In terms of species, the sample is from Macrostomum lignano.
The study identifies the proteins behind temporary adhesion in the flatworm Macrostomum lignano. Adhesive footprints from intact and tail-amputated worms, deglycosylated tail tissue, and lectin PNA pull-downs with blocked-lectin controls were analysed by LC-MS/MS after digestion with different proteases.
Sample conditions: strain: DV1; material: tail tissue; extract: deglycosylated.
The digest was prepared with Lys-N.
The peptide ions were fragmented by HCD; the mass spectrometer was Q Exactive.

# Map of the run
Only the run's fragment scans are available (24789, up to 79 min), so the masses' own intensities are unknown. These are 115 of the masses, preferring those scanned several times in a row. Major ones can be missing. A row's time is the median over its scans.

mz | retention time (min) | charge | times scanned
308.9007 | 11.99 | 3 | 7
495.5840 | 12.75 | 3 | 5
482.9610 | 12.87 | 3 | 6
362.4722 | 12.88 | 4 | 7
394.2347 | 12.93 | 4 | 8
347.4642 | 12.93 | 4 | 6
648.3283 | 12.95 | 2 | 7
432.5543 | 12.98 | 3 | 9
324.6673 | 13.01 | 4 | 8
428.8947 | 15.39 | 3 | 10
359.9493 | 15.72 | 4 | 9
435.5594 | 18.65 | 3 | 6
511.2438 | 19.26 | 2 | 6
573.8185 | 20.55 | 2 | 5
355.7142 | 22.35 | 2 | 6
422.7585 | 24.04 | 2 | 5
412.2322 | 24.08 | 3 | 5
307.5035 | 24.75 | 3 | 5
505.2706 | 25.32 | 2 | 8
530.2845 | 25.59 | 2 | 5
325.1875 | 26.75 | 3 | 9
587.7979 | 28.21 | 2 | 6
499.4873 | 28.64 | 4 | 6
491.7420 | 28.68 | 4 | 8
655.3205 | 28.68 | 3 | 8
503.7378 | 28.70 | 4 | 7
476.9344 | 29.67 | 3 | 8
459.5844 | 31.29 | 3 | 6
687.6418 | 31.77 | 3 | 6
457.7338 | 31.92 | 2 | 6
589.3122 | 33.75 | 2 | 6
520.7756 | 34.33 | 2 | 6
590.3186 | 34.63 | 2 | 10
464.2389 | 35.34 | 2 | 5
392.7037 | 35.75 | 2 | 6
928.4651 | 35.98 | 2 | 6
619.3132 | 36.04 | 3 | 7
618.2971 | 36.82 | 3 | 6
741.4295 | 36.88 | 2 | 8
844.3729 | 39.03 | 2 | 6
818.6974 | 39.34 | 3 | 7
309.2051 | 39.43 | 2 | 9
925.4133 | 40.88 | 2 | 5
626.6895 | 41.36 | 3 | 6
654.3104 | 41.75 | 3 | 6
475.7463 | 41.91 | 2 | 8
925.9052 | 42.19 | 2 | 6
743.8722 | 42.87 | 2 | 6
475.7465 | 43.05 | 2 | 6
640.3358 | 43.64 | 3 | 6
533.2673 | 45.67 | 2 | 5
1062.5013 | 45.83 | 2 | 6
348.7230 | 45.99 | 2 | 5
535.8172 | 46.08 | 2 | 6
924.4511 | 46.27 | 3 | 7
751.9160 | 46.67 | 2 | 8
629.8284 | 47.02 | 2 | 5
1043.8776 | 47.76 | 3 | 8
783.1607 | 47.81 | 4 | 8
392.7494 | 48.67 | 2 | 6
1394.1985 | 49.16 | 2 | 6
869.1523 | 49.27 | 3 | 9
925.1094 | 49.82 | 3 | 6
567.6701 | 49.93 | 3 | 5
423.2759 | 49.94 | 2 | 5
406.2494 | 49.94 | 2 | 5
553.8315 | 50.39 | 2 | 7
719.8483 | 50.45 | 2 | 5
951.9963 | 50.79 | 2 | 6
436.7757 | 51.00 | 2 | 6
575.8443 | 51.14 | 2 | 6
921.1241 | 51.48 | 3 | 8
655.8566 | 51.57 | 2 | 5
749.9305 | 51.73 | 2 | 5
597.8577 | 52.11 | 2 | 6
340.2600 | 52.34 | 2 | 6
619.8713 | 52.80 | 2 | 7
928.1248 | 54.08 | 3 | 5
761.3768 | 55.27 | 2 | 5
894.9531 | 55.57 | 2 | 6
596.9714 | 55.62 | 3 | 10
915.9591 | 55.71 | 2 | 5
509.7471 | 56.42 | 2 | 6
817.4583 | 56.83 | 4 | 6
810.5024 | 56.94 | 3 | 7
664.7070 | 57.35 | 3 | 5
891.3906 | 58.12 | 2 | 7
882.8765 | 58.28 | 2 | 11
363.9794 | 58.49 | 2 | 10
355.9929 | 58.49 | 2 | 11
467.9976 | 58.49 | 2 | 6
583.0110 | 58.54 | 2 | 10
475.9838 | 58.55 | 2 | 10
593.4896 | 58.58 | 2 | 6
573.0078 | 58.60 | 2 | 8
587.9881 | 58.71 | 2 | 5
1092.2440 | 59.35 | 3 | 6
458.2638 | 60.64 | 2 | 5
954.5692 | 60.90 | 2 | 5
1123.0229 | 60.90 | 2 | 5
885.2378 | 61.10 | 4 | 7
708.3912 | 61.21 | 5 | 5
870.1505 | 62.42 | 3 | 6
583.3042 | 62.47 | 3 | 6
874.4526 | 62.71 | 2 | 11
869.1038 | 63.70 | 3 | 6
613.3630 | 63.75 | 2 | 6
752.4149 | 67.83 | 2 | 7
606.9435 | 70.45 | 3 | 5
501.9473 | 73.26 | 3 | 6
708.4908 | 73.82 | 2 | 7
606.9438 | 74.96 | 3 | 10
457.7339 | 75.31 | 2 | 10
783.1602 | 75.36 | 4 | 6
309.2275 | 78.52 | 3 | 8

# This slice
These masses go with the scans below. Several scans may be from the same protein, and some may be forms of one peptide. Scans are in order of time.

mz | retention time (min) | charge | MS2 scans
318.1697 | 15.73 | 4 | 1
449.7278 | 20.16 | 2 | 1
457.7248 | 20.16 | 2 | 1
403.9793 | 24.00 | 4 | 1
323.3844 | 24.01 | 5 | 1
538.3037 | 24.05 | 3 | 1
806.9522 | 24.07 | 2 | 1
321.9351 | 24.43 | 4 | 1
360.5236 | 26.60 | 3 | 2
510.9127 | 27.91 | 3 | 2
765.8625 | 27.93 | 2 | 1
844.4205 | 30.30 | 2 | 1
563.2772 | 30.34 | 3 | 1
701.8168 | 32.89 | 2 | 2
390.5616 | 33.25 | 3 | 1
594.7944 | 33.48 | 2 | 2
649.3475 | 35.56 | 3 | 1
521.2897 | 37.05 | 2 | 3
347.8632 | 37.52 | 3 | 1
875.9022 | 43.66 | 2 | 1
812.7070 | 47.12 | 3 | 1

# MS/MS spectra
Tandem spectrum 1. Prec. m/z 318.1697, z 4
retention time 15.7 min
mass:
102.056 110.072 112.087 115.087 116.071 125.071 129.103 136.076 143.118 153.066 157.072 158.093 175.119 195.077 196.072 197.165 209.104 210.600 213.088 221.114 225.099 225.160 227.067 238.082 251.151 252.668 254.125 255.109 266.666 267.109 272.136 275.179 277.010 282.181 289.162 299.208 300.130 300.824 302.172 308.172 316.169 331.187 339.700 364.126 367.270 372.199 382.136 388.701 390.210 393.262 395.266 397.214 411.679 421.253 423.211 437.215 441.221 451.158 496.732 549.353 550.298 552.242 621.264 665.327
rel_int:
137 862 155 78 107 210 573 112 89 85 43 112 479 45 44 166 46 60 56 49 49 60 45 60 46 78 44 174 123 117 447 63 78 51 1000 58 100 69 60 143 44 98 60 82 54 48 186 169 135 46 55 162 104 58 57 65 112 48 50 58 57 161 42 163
Fragment annotation: 175.119 = y1, 289.162 = y2, 390.210 = y3, 299.208 = b3, 549.353 = b5, 275.179 = b5++, 339.700 = b6++, 397.214 = b7++, 158.093 = y1-NH3, 272.136 = y2-NH3, 372.199 = y3-H2O, 225.160 = b2-NH3, 282.181 = b3-NH3, 395.266 = b4-NH3, 266.666 = b5-NH3++, 331.187 = b6-NH3++, 388.701 = b7-NH3++, 251.151 = internal IH, 267.109 = internal HE, 308.172 = internal GIH, 364.126 = internal HED-H2O, 382.136 = internal HED, 421.253 = internal LGIH, 437.215 = internal GIHE, 102.056 = immonium E, 110.072 = immonium H, 112.087 = immonium R-NH3
Putative peptide: KLGIHEDSTNR - 0.99
Protein: Heat shock protein 90 (hsp90, A0A0M4HFL9)

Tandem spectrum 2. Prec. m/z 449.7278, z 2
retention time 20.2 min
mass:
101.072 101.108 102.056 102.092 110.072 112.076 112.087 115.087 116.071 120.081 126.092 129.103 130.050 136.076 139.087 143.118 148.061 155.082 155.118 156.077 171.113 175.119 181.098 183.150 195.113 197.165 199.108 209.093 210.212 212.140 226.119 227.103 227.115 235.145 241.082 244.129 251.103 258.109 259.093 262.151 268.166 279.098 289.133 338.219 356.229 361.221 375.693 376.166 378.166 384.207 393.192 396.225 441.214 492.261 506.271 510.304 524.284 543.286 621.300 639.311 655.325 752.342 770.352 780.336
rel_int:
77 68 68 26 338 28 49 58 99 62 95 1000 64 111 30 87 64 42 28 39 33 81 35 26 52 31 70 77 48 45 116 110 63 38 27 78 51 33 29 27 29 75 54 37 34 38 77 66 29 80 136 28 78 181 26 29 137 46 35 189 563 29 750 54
Fragment annotation: 393.192 = y3, 492.261 = y4, 655.325 = y5, 770.352 = y6, 244.129 = b2, 289.133 = y2-NH3, 376.166 = y3-NH3, 752.342 = y6-H2O, 226.119 = b2-H2O, 227.103 = b2-NH3, 101.108 = a1, 441.214 = p-NH3++, 378.166 = internal DYV, 506.271 = internal YVSR, 112.087 = immonium R-NH3, 136.076 = immonium Y
Putative peptide: KDYVSRM - 0.99
Protein: Heat shock protein 90 (hsp90, A0A0M4HFL9)

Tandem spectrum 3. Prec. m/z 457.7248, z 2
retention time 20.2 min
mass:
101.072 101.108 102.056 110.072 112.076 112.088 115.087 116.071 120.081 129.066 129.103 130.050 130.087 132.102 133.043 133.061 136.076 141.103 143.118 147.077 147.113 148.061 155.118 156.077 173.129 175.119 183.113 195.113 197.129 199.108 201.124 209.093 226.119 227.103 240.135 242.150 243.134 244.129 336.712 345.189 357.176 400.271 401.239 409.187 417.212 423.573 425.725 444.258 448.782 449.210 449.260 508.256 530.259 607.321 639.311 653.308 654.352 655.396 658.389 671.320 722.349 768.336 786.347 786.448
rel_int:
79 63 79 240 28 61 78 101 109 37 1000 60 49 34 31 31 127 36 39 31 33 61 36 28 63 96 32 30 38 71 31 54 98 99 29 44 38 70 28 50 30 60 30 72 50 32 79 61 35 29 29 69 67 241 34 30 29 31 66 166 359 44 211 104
Against scan 2, the neutral mass is about 15.99 Da heavier. The peaks in common include scan 2's b2. Moved by the same mass: scan 2's y3 to 409.187, y4 to 508.256, y5 to 671.320, y6 to 786.347.
Fragment annotation: 409.187 = y3, 508.256 = y4, 671.320 = y5, 786.347 = y6, 244.129 = b2, 102.056 = y1-CH4SO, 345.189 = y3-CH4SO, 444.258 = y4-CH4SO, 607.321 = y5-CH4SO, 653.308 = y5-H2O, 722.349 = y6-CH4SO, 768.336 = y6-H2O, 226.119 = b2-H2O, 227.103 = b2-NH3, 101.108 = a1, 425.725 = p-CH4SO++, 449.210 = p-NH3++, 112.088 = immonium R-NH3, 136.076 = immonium Y
Putative peptide: KDYVSRM(ox) - 0.99
Protein: Heat shock protein 90 (hsp90, A0A0M4HFL9)

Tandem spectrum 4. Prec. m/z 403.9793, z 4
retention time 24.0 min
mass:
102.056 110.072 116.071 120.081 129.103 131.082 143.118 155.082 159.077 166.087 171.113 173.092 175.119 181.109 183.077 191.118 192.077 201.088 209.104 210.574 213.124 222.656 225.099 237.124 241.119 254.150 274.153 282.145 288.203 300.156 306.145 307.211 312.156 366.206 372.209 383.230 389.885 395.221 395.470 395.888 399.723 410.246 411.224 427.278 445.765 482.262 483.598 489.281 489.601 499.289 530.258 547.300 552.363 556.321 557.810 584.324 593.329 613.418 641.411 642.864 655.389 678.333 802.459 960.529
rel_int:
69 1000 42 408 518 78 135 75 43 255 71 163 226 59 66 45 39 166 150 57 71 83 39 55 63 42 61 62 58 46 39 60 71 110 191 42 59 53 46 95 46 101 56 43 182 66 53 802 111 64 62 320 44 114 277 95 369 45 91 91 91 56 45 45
Fragment annotation: 175.119 = y1, 288.203 = y2, 222.656 = y3++, 410.246 = y6++, 445.765 = y7++, 489.281 = y8++, 557.810 = y9++, 372.209 = y9+++, 593.329 = y10++, 395.888 = y10+++, 642.864 = y11++, 499.289 = b5, 427.278 = y3-NH3, 556.321 = y4-NH3, 655.389 = y5-NH3, 802.459 = y6-NH3, 960.529 = y8-NH3, 584.324 = y10-H2O++, 241.119 = b2-NH3, 312.156 = b3-NH3, 411.224 = b4-NH3, 482.262 = b5-NH3, 399.723 = p-NH3++++, 131.082 = internal SA-CO, 143.118 = internal AV-CO, 159.077 = internal SA, 171.113 = internal AV, 173.092 = internal EA-CO, 181.109 = internal AH-CO, 183.077 = internal EA-H2O, 201.088 = internal EA, 209.104 = internal AH, 225.099 = internal HS, 282.145 = internal EAV-H2O, 300.156 = internal EAV, 306.145 = internal SAF, 102.056 = immonium E, 110.072 = immonium H, 120.081 = immonium F
Putative peptide: KEAVAHSAFVERLR - 0.99
Protein: Heat shock protein 90 (hsp90, A0A0M4HFL9)

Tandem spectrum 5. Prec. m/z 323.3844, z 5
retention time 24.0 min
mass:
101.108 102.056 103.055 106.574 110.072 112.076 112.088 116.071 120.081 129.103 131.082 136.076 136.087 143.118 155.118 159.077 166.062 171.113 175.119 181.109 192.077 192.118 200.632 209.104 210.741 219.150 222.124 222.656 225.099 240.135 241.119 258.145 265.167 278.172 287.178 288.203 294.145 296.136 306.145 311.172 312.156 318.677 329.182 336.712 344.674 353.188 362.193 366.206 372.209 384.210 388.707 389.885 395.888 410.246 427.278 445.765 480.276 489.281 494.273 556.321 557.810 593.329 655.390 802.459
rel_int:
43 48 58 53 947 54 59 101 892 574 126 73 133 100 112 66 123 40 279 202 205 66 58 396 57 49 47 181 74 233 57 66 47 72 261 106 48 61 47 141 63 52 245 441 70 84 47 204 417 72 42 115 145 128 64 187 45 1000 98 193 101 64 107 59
Same neutral mass as scan 4, at another charge and at about the same time. The peaks in common include scan 4's y3++, y6++, y7++, y8++, y9++, y9+++, y10++ and y10+++.
Fragment annotation: 175.119 = y1, 288.203 = y2, 222.656 = y3++, 287.178 = y4++, 336.712 = y5++, 410.246 = y6++, 445.765 = y7++, 489.281 = y8++, 557.810 = y9++, 372.209 = y9+++, 593.329 = y10++, 395.888 = y10+++, 258.145 = b2, 329.182 = b3, 318.677 = b6++, 362.193 = b7++, 427.278 = y3-NH3, 556.321 = y4-NH3, 278.172 = y4-H2O++, 655.390 = y5-NH3, 802.459 = y6-NH3, 480.276 = y8-H2O++, 240.135 = b2-H2O, 241.119 = b2-NH3, 311.172 = b3-H2O, 312.156 = b3-NH3, 353.188 = b7-H2O++, 388.707 = b8-H2O++, 101.108 = a1, 131.082 = internal SA-CO, 143.118 = internal AV-CO, 159.077 = internal SA, 171.113 = internal AV, 181.109 = internal AH-CO, 209.104 = internal AH, 225.099 = internal HS, 296.136 = internal AHS, 306.145 = internal SAF, 102.056 = immonium E, 110.072 = immonium H, 112.088 = immonium R-NH3, 120.081 = immonium F
Putative peptide: KEAVAHSAFVERLR - 0.99
Protein: Heat shock protein 90 (hsp90, A0A0M4HFL9)

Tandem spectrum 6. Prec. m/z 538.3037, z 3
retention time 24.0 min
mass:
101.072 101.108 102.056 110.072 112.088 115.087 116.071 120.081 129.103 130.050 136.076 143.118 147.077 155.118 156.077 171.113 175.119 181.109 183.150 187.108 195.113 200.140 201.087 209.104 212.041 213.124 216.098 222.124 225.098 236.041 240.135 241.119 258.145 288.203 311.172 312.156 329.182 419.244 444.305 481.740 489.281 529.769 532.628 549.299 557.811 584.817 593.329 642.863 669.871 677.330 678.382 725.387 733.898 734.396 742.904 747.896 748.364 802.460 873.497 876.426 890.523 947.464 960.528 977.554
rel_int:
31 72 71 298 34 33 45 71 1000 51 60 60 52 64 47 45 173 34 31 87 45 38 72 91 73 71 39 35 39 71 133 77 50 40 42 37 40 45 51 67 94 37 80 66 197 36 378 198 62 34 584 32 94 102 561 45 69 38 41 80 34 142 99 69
The same neutral mass as scan 4, in a different charge state and at about the same time. Recurring here: scan 4's y1, y2, y8++, y9++, y10++ and y11++.
Fragment annotation: 175.119 = y1, 288.203 = y2, 444.305 = y3, 890.523 = y7, 977.554 = y8, 489.281 = y8++, 557.811 = y9++, 593.329 = y10++, 642.863 = y11++, 678.382 = y12++, 742.904 = y13++, 258.145 = b2, 329.182 = b3, 802.460 = y6-NH3, 873.497 = y7-NH3, 960.528 = y8-NH3, 549.299 = y9-NH3++, 584.817 = y10-NH3++, 669.871 = y12-NH3++, 733.898 = y13-H2O++, 734.396 = y13-NH3++, 240.135 = b2-H2O, 241.119 = b2-NH3, 311.172 = b3-H2O, 312.156 = b3-NH3, 101.108 = a1, 532.628 = p-NH3+++, 143.118 = internal AV-CO, 171.113 = internal AV, 181.109 = internal AH-CO, 201.087 = internal EA, 209.104 = internal AH, 225.098 = internal HS, 102.056 = immonium E, 110.072 = immonium H, 112.088 = immonium R-NH3, 120.081 = immonium F
Putative peptide: KEAVAHSAFVERLR - 0.99
Protein: Heat shock protein 90 (hsp90, A0A0M4HFL9)
Likely interfering peptide: KAQAEEMRL/2 at m/z 538.28, with 200.140 = b2, 419.244 = y3, 677.330 = y5, 748.364 = y6, 876.426 = y7, 947.464 = y8

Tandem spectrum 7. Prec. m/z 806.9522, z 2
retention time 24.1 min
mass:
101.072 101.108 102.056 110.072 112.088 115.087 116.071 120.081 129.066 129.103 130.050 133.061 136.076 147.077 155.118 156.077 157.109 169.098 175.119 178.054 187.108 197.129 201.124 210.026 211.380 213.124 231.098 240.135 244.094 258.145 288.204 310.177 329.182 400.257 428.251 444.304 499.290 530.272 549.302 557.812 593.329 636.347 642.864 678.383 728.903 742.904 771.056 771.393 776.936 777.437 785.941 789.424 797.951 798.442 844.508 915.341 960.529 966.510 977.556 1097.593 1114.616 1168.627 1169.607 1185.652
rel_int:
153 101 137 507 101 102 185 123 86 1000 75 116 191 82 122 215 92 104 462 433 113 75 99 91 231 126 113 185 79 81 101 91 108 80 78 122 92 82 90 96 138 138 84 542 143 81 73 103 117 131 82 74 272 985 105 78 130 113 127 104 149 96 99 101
Same neutral mass as scan 6, at another charge and at about the same time. Recurring here: that scan's y2, y3, y8, y9++, y10++, y11++, y12++ and y13++.
Fragment annotation: 175.119 = y1, 288.204 = y2, 444.304 = y3, 977.556 = y8, 1114.616 = y9, 557.812 = y9++, 1185.652 = y10, 593.329 = y10++, 642.864 = y11++, 678.383 = y12++, 742.904 = y13++, 258.145 = b2, 329.182 = b3, 428.251 = b4, 499.290 = b5, 636.347 = b6, 1169.607 = b11, 157.109 = y1-H2O, 960.529 = y8-NH3, 1097.593 = y9-NH3, 549.302 = y9-NH3++, 1168.627 = y10-NH3, 240.135 = b2-H2O, 101.108 = a1, 400.257 = a4, 797.951 = p-H2O++, 798.442 = p-NH3++, 102.056 = immonium E, 110.072 = immonium H, 112.088 = immonium R-NH3, 120.081 = immonium F
Putative peptide: KEAVAHSAFVERLR - 0.99
Protein: Heat shock protein 90 (hsp90, A0A0M4HFL9)

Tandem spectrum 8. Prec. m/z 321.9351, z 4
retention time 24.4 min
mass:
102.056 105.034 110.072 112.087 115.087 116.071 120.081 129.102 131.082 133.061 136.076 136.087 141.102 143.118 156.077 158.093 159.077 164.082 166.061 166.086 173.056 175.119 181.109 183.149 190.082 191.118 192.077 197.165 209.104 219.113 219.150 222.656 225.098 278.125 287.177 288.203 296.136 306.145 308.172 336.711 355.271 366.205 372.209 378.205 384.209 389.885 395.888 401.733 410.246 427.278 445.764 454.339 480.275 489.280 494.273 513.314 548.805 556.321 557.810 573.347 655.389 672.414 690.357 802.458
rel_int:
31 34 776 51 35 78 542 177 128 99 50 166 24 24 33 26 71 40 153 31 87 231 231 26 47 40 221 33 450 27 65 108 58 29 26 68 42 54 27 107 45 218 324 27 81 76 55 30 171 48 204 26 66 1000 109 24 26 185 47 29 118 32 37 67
Relative to scan 5, this peptide measures about 328.17 Da lighter. The peaks in common include that scan's y4++, y5++, y6++, y7++, y8++, y9++, y9+++ and y10+++.
Fragment annotation: 175.119 = y1, 288.203 = y2, 222.656 = y3++, 573.347 = y4, 287.177 = y4++, 672.414 = y5, 336.711 = y5++, 410.246 = y6++, 445.764 = y7++, 489.280 = y8++, 557.810 = y9++, 372.209 = y9+++, 395.888 = y10+++, 308.172 = b3, 158.093 = y1-NH3, 427.278 = y3-NH3, 556.321 = y4-NH3, 655.389 = y5-NH3, 802.458 = y6-NH3, 401.733 = y6-NH3++, 480.275 = y8-H2O++, 548.805 = y9-H2O++, 143.118 = a2, 131.082 = internal SA-CO, 159.077 = internal SA, 181.109 = internal AH-CO, 191.118 = internal AF-CO, 209.104 = internal AH, 219.113 = internal AF, 225.098 = internal HS, 278.125 = internal AHS-H2O, 296.136 = internal AHS, 306.145 = internal SAF, 102.056 = immonium E, 110.072 = immonium H, 112.087 = immonium R-NH3, 120.081 = immonium F
Putative peptide: VAHSAFVERLR - 0.99
Protein: Heat shock protein 90 (hsp90, A0A0M4HFL9)

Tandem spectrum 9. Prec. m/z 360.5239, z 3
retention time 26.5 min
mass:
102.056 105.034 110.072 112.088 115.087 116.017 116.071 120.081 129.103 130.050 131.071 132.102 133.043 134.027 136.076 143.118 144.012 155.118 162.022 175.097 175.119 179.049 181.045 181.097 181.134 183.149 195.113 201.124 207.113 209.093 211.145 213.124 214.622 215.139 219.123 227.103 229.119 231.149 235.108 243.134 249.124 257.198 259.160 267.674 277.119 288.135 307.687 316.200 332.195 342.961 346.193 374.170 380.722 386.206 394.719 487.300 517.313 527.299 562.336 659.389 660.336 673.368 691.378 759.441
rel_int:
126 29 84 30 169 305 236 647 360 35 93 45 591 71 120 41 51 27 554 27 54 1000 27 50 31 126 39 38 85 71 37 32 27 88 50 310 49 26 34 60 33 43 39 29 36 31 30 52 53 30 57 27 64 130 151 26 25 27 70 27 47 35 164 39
Fragment annotation: 179.049 = y1, 257.198 = b2, 129.103 = b2++, 562.336 = b5, 691.378 = b6, 346.193 = b6++, 394.719 = b7++, 673.368 = b6-H2O, 386.206 = b7-NH3++, 374.170 = internal FEP, 102.056 = immonium E, 120.081 = immonium F, 133.043 = immonium C(cam)
Putative peptide: KKASFEPLC(cam) - 0.99
Protein: Heat shock protein 90 (hsp90, A0A0M4HFL9)

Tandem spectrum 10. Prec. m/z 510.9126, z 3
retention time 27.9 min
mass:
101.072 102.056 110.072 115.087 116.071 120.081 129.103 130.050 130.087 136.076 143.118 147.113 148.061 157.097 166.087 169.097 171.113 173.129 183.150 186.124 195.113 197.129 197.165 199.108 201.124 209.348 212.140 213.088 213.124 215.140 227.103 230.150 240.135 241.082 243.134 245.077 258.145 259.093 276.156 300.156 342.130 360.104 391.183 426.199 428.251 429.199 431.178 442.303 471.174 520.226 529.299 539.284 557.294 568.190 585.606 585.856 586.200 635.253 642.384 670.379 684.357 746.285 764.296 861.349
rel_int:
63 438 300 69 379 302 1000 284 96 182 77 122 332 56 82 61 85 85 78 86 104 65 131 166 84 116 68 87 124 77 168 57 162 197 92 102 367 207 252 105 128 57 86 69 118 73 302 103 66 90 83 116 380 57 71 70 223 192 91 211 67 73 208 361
Fragment annotation: 147.113 = y1, 276.156 = y2, 391.183 = y3, 520.226 = y4, 635.253 = y5, 764.296 = y6, 861.349 = y7, 431.178 = y7++, 258.145 = b2, 428.251 = b4, 557.294 = b5, 670.379 = b6, 129.103 = y1-H2O, 130.087 = y1-NH3, 746.285 = y6-H2O, 240.135 = b2-H2O, 539.284 = b5-H2O, 230.150 = a2, 529.299 = a5, 642.384 = a6, 300.156 = internal EGL, 342.130 = internal PED, 360.104 = internal DED, 429.199 = internal EGLE, 471.174 = internal PEDE, 586.200 = internal PEDED, 102.056 = immonium E
Putative peptide: KEGLELPEDEDEK - 0.99
Protein: Heat shock protein 90 (hsp90, A0A0M4HFL9)

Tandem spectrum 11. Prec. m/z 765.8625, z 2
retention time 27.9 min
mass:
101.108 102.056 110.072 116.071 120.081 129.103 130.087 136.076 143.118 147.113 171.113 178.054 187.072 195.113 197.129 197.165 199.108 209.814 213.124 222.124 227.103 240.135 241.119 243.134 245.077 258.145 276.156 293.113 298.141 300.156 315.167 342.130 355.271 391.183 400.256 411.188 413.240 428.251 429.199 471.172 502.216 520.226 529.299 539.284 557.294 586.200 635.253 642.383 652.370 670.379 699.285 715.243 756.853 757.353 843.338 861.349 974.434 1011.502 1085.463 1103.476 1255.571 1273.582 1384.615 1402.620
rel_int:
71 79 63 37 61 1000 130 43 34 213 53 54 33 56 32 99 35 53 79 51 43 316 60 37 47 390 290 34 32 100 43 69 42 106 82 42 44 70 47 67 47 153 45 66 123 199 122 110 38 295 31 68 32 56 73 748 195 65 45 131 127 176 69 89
The same neutral mass as scan 10, in a different charge state and at about the same time. The peaks in common include scan 10's b5, b6, y1, y2, y3, y4, y5 and y7.
Fragment annotation: 147.113 = y1, 276.156 = y2, 391.183 = y3, 520.226 = y4, 635.253 = y5, 861.349 = y7, 974.434 = y8, 1103.476 = y9, 1273.582 = y11, 1402.620 = y12, 258.145 = b2, 315.167 = b3, 428.251 = b4, 557.294 = b5, 670.379 = b6, 1011.502 = b9, 1255.571 = b11, 1384.615 = b12, 129.103 = y1-H2O, 130.087 = y1-NH3, 502.216 = y4-H2O, 843.338 = y7-H2O, 1085.463 = y9-H2O, 240.135 = b2-H2O, 241.119 = b2-NH3, 298.141 = b3-NH3, 539.284 = b5-H2O, 652.370 = b6-H2O, 101.108 = a1, 400.256 = a4, 529.299 = a5, 642.383 = a6, 756.853 = p-H2O++, 757.353 = p-NH3++, 143.118 = internal GL-CO, 171.113 = internal GL, 187.072 = internal EG, 199.108 = internal PE-CO, 227.103 = internal PE, 243.134 = internal LE, 245.077 = internal ED, 300.156 = internal EGL, 342.130 = internal PED, 413.240 = internal GLEL, 429.199 = internal EGLE, 471.172 = internal PEDE, 586.200 = internal PEDED, 715.243 = internal PEDEDE, 102.056 = immonium E
Putative peptide: KEGLELPEDEDEK - 0.99
Protein: Heat shock protein 90 (hsp90, A0A0M4HFL9)

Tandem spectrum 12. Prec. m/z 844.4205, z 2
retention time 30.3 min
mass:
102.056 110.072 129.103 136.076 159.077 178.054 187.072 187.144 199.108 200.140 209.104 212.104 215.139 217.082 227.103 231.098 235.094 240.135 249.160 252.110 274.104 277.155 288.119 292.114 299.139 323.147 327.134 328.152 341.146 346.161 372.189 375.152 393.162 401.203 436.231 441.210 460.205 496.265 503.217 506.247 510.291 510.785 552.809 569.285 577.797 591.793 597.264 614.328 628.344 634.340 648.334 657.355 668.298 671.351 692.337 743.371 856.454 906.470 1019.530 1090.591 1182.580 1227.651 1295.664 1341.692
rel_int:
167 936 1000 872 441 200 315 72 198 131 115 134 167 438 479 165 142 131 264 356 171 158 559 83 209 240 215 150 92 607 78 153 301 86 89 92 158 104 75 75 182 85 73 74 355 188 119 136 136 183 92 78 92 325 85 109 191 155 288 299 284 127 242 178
Fragment annotation: 235.094 = y2, 292.114 = y3, 393.162 = y4, 506.247 = y5, 372.189 = b3, 628.344 = b5, 743.371 = b6, 856.454 = b7, 1182.580 = b9, 591.793 = b9++, 1295.664 = b10, 648.334 = b10++, 217.082 = y2-H2O, 274.104 = y3-H2O, 375.152 = y4-H2O, 240.135 = b2-H2O, 288.119 = internal TGE, 401.203 = internal ITGE, 102.056 = immonium E, 136.076 = immonium Y
Putative peptide: KENQKDIYYITGES - 0.90
Protein: Heat shock protein 90 (hsp90, A0A0M4HFL9)

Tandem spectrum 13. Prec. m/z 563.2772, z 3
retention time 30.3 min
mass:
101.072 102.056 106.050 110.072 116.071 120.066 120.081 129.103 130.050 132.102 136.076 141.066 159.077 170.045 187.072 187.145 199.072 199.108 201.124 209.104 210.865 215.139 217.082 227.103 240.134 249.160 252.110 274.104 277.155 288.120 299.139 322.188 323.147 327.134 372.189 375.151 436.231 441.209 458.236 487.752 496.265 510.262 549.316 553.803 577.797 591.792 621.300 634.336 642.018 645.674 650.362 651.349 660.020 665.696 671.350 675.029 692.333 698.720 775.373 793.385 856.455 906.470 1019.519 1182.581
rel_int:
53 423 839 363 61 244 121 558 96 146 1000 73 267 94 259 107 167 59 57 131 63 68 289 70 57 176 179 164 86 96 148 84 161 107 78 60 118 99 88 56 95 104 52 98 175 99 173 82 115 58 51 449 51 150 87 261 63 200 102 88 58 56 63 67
The same neutral mass as scan 12, in a different charge state and at about the same time. The peaks in common include scan 12's b3, b7, b9 and b9++.
Fragment annotation: 106.050 = y1, 372.189 = b3, 856.455 = b7, 1019.519 = b8, 510.262 = b8++, 1182.581 = b9, 591.792 = b9++, 217.082 = y2-H2O, 274.104 = y3-H2O, 375.151 = y4-H2O, 240.134 = b2-H2O, 288.120 = internal TGE, 101.072 = immonium Q, 102.056 = immonium E, 136.076 = immonium Y
Putative peptide: KENQKDIYYITGES - 0.90
Protein: Heat shock protein 90 (hsp90, A0A0M4HFL9)
Likely interfering peptide: KASGNYATLIAHNPET/3 at m/z 562.96, with 120.066 = y1, 458.236 = b5, 621.300 = b6, 692.333 = b7, 793.385 = b8, 906.470 = b9

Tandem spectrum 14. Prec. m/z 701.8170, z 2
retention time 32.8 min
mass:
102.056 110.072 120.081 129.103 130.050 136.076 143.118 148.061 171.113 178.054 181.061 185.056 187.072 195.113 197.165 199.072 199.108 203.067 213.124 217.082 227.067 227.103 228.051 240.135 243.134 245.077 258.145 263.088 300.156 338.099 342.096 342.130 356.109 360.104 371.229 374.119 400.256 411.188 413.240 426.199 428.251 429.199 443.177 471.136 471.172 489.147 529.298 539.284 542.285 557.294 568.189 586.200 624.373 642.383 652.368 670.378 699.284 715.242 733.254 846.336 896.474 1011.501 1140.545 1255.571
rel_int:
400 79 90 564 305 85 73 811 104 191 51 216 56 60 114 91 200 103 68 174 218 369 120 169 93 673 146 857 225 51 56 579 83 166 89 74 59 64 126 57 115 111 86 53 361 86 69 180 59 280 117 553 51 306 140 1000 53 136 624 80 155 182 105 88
Relative to scan 11, this peptide measures about 128.09 Da lighter. Recurring here: scan 11's b2, b4, b5, b6, b9 and b11. Shifted by that mass: that scan's y2 to 148.061 (y1 here), y3 to 263.088 (y2 here), y7 to 733.254 (y6 here), y8 to 846.336 (y7 here).
Fragment annotation: 148.061 = y1, 263.088 = y2, 733.254 = y6, 846.336 = y7, 258.145 = b2, 428.251 = b4, 557.294 = b5, 670.378 = b6, 896.474 = b8, 1011.501 = b9, 1140.545 = b10, 1255.571 = b11, 130.050 = y1-H2O, 245.077 = y2-H2O, 374.119 = y3-H2O, 489.147 = y4-H2O, 715.242 = y6-H2O, 240.135 = b2-H2O, 539.284 = b5-H2O, 652.368 = b6-H2O, 400.256 = a4, 529.298 = a5, 642.383 = a6, 143.118 = internal GL-CO, 171.113 = internal GL, 187.072 = internal EG, 199.108 = internal PE-CO, 227.103 = internal PE, 243.134 = internal LE, 300.156 = internal EGL, 342.096 = internal DED-H2O, 342.130 = internal PED, 360.104 = internal DED, 413.240 = internal GLEL, 429.199 = internal EGLE, 471.172 = internal PEDE, 586.200 = internal PEDED, 102.056 = immonium E
Putative peptide: KEGLELPEDEDE - 0.99
Protein: Heat shock protein 90 (hsp90, A0A0M4HFL9)

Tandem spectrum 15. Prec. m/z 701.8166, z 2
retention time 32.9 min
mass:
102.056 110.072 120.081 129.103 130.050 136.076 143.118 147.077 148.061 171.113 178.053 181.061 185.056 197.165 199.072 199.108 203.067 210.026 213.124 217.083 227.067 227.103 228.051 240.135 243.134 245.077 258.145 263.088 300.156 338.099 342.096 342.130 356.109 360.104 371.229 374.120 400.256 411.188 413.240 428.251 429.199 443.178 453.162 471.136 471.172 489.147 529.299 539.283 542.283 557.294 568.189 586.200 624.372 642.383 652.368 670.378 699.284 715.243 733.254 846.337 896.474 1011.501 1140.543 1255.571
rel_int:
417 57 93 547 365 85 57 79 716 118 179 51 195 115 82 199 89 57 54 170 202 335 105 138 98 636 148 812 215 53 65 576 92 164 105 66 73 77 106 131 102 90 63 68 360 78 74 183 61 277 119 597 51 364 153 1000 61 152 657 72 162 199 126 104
Same precursor as scan 14 and at about the same time. Shared peaks include that scan's b8, b9, b10, b11, y1, y2, y6 and y7.
Fragment annotation: 148.061 = y1, 263.088 = y2, 733.254 = y6, 846.337 = y7, 258.145 = b2, 428.251 = b4, 557.294 = b5, 670.378 = b6, 896.474 = b8, 1011.501 = b9, 1140.543 = b10, 1255.571 = b11, 130.050 = y1-H2O, 245.077 = y2-H2O, 374.120 = y3-H2O, 489.147 = y4-H2O, 715.243 = y6-H2O, 240.135 = b2-H2O, 539.283 = b5-H2O, 652.368 = b6-H2O, 400.256 = a4, 529.299 = a5, 642.383 = a6, 143.118 = internal GL-CO, 171.113 = internal GL, 199.108 = internal PE-CO, 227.103 = internal PE, 243.134 = internal LE, 300.156 = internal EGL, 342.096 = internal DED-H2O, 342.130 = internal PED, 360.104 = internal DED, 413.240 = internal GLEL, 429.199 = internal EGLE, 471.172 = internal PEDE, 586.200 = internal PEDED, 102.056 = immonium E
Putative peptide: KEGLELPEDEDE - 0.99
Protein: Heat shock protein 90 (hsp90, A0A0M4HFL9)

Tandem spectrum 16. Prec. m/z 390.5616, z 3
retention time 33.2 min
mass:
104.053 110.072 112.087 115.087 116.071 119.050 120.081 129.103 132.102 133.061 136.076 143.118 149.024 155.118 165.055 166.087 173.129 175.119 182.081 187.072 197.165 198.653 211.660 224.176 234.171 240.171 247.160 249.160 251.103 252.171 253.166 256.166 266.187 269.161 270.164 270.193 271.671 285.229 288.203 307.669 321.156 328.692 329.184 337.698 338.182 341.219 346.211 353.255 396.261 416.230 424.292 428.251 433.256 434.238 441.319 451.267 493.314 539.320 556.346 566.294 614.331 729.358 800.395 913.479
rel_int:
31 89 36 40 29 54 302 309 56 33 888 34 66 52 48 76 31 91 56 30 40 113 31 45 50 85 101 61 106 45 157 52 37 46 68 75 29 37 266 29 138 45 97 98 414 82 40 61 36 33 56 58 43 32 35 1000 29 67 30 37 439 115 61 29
Fragment annotation: 182.081 = y1, 338.182 = y2, 451.267 = y3, 614.331 = y4, 307.669 = y4++, 729.358 = y5, 800.395 = y6, 913.479 = y7, 129.103 = b2++, 441.319 = b4, 556.346 = b5, 321.156 = y2-NH3, 433.256 = y3-H2O, 434.238 = y3-NH3, 240.171 = b2-NH3, 353.255 = b3-NH3, 424.292 = b4-NH3, 539.320 = b5-NH3, 270.164 = b5-NH3++, 187.072 = internal AD, 270.193 = internal LR, 428.251 = internal KLAD, 112.087 = immonium R-NH3, 136.076 = immonium Y
Putative peptide: KKLADYLRY - 0.99
Protein: Heat shock protein 90 (hsp90, A0A0M4HFL9)

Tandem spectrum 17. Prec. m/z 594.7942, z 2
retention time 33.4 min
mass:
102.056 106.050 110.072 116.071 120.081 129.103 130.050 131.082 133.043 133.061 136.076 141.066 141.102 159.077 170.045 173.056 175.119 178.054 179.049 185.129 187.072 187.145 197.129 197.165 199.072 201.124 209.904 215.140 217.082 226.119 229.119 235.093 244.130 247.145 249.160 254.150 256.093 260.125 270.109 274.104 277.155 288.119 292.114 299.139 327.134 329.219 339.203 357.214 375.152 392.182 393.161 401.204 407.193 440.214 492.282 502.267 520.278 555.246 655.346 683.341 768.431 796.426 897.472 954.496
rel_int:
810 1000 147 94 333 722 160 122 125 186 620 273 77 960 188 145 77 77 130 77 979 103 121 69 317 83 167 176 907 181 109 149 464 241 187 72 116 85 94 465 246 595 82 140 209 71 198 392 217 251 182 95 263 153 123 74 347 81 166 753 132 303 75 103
Relative to scan 13, this peptide measures about 499.24 Da lighter. Shared peaks include scan 13's y1. Moved by the same mass: scan 13's b7 to 357.214 (b3 here), b8 to 520.278 (b4 here), b9 to 683.341 (b5 here).
Fragment annotation: 106.050 = y1, 235.093 = y2, 292.114 = y3, 393.161 = y4, 244.130 = b2, 357.214 = b3, 520.278 = b4, 683.341 = b5, 796.426 = b6, 897.472 = b7, 954.496 = b8, 217.082 = y2-H2O, 274.104 = y3-H2O, 375.152 = y4-H2O, 226.119 = b2-H2O, 339.203 = b3-H2O, 502.267 = b4-H2O, 329.219 = a3, 492.282 = a4, 655.346 = a5, 768.431 = a6, 270.109 = internal TGE-H2O, 288.119 = internal TGE, 392.182 = internal DIY, 401.204 = internal ITGE, 555.246 = internal DIYY, 102.056 = immonium E, 136.076 = immonium Y
Putative peptide: KDIYYITGES - 0.99
Protein: Heat shock protein 90 (hsp90, A0A0M4HFL9)

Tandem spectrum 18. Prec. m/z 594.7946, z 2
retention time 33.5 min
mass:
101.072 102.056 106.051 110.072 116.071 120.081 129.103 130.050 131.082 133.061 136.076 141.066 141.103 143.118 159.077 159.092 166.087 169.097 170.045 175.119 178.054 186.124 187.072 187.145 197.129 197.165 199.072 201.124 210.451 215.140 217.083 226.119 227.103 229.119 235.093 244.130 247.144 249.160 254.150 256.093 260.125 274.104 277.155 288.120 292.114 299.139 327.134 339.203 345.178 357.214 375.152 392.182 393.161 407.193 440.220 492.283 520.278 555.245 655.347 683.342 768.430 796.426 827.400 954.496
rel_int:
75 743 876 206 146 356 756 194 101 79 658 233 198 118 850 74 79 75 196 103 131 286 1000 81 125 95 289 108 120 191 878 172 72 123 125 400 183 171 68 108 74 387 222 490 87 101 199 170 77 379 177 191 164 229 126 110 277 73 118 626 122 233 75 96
The same precursor as scan 17 and at about the same time. The peaks in common include scan 17's b4, b5, b6, b8, y1, y2, y3 and y4.
Fragment annotation: 106.051 = y1, 235.093 = y2, 292.114 = y3, 393.161 = y4, 244.130 = b2, 357.214 = b3, 520.278 = b4, 683.342 = b5, 796.426 = b6, 954.496 = b8, 217.083 = y2-H2O, 274.104 = y3-H2O, 375.152 = y4-H2O, 226.119 = b2-H2O, 227.103 = b2-NH3, 339.203 = b3-H2O, 492.283 = a4, 655.347 = a5, 768.430 = a6, 288.120 = internal TGE, 392.182 = internal DIY, 440.220 = internal IYY, 555.245 = internal DIYY, 102.056 = immonium E, 136.076 = immonium Y
Putative peptide: KDIYYITGES - 0.99
Protein: Heat shock protein 90 (hsp90, A0A0M4HFL9)

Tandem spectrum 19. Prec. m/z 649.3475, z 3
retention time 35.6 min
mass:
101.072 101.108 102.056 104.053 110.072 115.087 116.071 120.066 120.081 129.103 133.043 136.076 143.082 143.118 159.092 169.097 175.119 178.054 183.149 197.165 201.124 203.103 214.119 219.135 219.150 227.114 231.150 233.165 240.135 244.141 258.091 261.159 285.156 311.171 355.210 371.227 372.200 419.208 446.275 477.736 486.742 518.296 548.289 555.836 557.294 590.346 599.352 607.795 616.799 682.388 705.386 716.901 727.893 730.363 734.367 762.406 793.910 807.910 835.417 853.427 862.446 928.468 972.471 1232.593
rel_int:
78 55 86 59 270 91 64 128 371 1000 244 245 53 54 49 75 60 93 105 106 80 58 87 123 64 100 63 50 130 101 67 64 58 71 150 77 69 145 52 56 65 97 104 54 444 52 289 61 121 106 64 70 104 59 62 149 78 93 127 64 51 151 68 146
Fragment annotation: 120.066 = y1, 219.135 = y2, 555.836 = b10++, 599.352 = b11++, 727.893 = b13++, 807.910 = b14++, 102.056 = y1-H2O, 201.124 = y2-H2O, 590.346 = b11-H2O++, 101.108 = a1, 133.043 = immonium C(cam)
Putative peptide: KVVVSNRLVDSPC(cam)C(cam)IVT - 0.90
Protein: Heat shock protein 90 (hsp90, A0A0M4HFL9)

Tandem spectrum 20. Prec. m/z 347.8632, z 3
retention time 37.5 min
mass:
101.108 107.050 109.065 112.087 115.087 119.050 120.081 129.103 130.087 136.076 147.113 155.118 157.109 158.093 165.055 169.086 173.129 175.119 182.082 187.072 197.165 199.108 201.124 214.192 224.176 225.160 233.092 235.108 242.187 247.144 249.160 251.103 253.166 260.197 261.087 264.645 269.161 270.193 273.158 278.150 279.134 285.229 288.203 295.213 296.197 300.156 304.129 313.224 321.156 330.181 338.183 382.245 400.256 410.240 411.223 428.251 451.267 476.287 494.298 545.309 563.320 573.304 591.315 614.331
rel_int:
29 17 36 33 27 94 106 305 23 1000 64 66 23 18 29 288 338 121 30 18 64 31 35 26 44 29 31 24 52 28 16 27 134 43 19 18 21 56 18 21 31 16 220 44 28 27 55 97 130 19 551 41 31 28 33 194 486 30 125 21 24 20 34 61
Relative to scan 16, this peptide measures about 128.10 Da lighter. Shared peaks include that scan's y1, y2, y3 and y4. Shifted by that mass: that scan's b4 to 313.224 (b3 here), b5 to 428.251 (b4 here).
Fragment annotation: 182.082 = y1, 338.183 = y2, 451.267 = y3, 614.331 = y4, 242.187 = b2, 313.224 = b3, 428.251 = b4, 591.315 = b5, 321.156 = y2-NH3, 224.176 = b2-H2O, 225.160 = b2-NH3, 295.213 = b3-H2O, 296.197 = b3-NH3, 410.240 = b4-H2O, 411.223 = b4-NH3, 573.304 = b5-H2O, 101.108 = a1, 214.192 = a2, 285.229 = a3, 400.256 = a4, 563.320 = a5, 187.072 = internal AD, 270.193 = internal LR, 300.156 = internal LAD, 112.087 = immonium R-NH3, 136.076 = immonium Y
Putative peptide: KLADYLRY - 0.99
Protein: Heat shock protein 90 (hsp90, A0A0M4HFL9)

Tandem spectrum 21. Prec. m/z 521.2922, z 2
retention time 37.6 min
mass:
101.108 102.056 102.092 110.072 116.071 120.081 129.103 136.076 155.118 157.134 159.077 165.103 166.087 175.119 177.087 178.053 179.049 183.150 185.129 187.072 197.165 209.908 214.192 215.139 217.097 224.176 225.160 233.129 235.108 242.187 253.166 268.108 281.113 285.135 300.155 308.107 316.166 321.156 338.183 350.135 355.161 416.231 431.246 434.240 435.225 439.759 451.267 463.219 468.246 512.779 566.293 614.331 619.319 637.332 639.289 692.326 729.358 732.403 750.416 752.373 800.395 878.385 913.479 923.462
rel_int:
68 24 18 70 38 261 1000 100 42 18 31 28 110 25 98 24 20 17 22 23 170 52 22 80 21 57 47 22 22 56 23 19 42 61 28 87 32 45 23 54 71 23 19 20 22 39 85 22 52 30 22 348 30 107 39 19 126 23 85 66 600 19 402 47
The same neutral mass as scan 20, in a different charge state and at about the same time. Shared peaks include scan 20's b2, y2, y3 and y4.
Fragment annotation: 338.183 = y2, 451.267 = y3, 614.331 = y4, 729.358 = y5, 800.395 = y6, 913.479 = y7, 242.187 = b2, 321.156 = y2-NH3, 434.240 = y3-NH3, 224.176 = b2-H2O, 225.160 = b2-NH3, 101.108 = a1, 214.192 = a2, 512.779 = p-NH3++, 300.155 = internal LAD, 350.135 = internal ADY, 463.219 = internal LADY, 136.076 = immonium Y
Putative peptide: KLADYLRY - 0.99
Protein: Heat shock protein 90 (hsp90, A0A0M4HFL9)

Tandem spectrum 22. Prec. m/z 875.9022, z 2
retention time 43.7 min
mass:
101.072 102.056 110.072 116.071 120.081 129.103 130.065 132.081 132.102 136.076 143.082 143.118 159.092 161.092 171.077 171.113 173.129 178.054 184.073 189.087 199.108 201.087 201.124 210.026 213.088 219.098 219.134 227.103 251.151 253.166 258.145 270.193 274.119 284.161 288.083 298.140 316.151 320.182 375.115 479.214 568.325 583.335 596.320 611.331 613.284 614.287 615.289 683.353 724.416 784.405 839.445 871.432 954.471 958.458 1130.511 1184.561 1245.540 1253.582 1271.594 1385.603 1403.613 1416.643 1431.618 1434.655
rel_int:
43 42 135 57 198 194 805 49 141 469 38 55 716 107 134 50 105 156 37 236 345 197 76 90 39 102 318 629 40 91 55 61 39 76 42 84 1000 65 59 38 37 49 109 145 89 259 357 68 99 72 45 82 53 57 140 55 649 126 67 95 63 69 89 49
Fragment annotation: 132.102 = y1, 219.134 = y2, 320.182 = y3, 270.193 = b2, 596.320 = b4, 683.353 = b5, 784.405 = b6, 871.432 = b7, 958.458 = b8, 1130.511 = b10, 1245.540 = b11, 1431.618 = b12, 201.124 = y2-H2O, 253.166 = b2-NH3, 568.325 = a4, 288.083 = internal GDD, 375.115 = internal SGDD, 136.076 = immonium Y, 159.092 = immonium W
Putative peptide: LRYYSTSSGDDWTSL - 0.99
Protein: Heat shock protein 90 (hsp90, A0A0M4HFL9)

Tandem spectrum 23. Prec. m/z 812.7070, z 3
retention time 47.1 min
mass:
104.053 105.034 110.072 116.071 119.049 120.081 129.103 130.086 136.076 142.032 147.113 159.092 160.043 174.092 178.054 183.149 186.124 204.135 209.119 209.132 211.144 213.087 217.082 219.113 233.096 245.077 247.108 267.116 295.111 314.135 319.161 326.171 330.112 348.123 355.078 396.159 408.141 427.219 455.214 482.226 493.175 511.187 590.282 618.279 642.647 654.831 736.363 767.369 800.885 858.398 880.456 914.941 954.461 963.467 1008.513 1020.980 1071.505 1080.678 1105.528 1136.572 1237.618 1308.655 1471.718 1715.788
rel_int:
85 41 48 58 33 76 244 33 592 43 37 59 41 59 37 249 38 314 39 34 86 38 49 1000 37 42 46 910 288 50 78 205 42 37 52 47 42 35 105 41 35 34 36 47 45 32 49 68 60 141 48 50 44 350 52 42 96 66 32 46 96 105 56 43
Fragment annotation: 147.113 = y1, 204.135 = y2, 319.161 = y3, 482.226 = y4, 767.369 = y6, 880.456 = y7, 1008.513 = y8, 1136.572 = y9, 1237.618 = y10, 1308.655 = y11, 654.831 = y11++, 1471.718 = y12, 736.363 = y12++, 800.885 = y13++, 1715.788 = y14, 858.398 = y14++, 914.941 = y15++, 963.467 = y16++, 1020.980 = y17++, 1071.505 = y18++, 295.111 = b2, 396.159 = b3, 511.187 = b4, 129.103 = y1-H2O, 130.086 = y1-NH3, 186.124 = y2-H2O, 954.461 = y16-H2O++, 493.175 = b4-H2O, 267.116 = a2, 183.149 = internal PI-CO, 211.144 = internal PI, 213.087 = internal DP, 217.082 = internal TD, 233.096 = internal MT, 245.077 = internal DE, 314.135 = internal TDP, 326.171 = internal DPI, 330.112 = internal MTD-H2O, 348.123 = internal MTD, 408.141 = internal DEY, 427.219 = internal TDPI, 455.214 = internal PIDE, 618.279 = internal PIDEY, 104.053 = immonium M, 136.076 = immonium Y
Putative peptide: YMTDPIDEYATQQLREYDGK - 0.99
Protein: Heat shock protein 90 (hsp90, A0A0M4HFL9)

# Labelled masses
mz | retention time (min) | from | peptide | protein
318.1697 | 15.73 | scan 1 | KLGIHEDSTNR | hsp90
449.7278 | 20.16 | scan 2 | KDYVSRM | hsp90
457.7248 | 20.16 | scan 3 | KDYVSRM(ox) | hsp90
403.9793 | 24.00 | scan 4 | KEAVAHSAFVERLR | hsp90
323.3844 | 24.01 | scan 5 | KEAVAHSAFVERLR | hsp90
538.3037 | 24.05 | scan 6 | KEAVAHSAFVERLR | hsp90
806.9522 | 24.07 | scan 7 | KEAVAHSAFVERLR | hsp90
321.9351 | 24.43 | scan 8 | VAHSAFVERLR | hsp90
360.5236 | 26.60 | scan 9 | KKASFEPLC(cam) | hsp90
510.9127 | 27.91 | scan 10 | KEGLELPEDEDEK | hsp90
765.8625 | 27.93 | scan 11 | KEGLELPEDEDEK | hsp90
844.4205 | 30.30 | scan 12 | KENQKDIYYITGES | hsp90
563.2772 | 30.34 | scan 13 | KENQKDIYYITGES | hsp90
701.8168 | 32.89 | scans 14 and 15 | KEGLELPEDEDE | hsp90
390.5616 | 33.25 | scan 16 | KKLADYLRY | hsp90
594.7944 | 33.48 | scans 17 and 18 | KDIYYITGES | hsp90
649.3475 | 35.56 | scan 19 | KVVVSNRLVDSPC(cam)C(cam)IVT | hsp90
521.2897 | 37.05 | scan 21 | KLADYLRY | hsp90
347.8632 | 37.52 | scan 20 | KLADYLRY | hsp90
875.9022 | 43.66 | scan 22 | LRYYSTSSGDDWTSL | hsp90
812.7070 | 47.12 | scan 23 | YMTDPIDEYATQQLREYDGK | hsp90

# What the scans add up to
- Scans 1, 2, 3, 4, 5, 6, 7, 8, 9, 10, 11, 12, 13, 14, 15, 16, 17, 18, 19, 20, 21, 22 and 23: 14 peptides of Heat shock protein 90 (hsp90, A0A0M4HFL9). These scans cover residues 432-498, 506-525, 532-544, 550-558 and 571-587 of its 720 residues.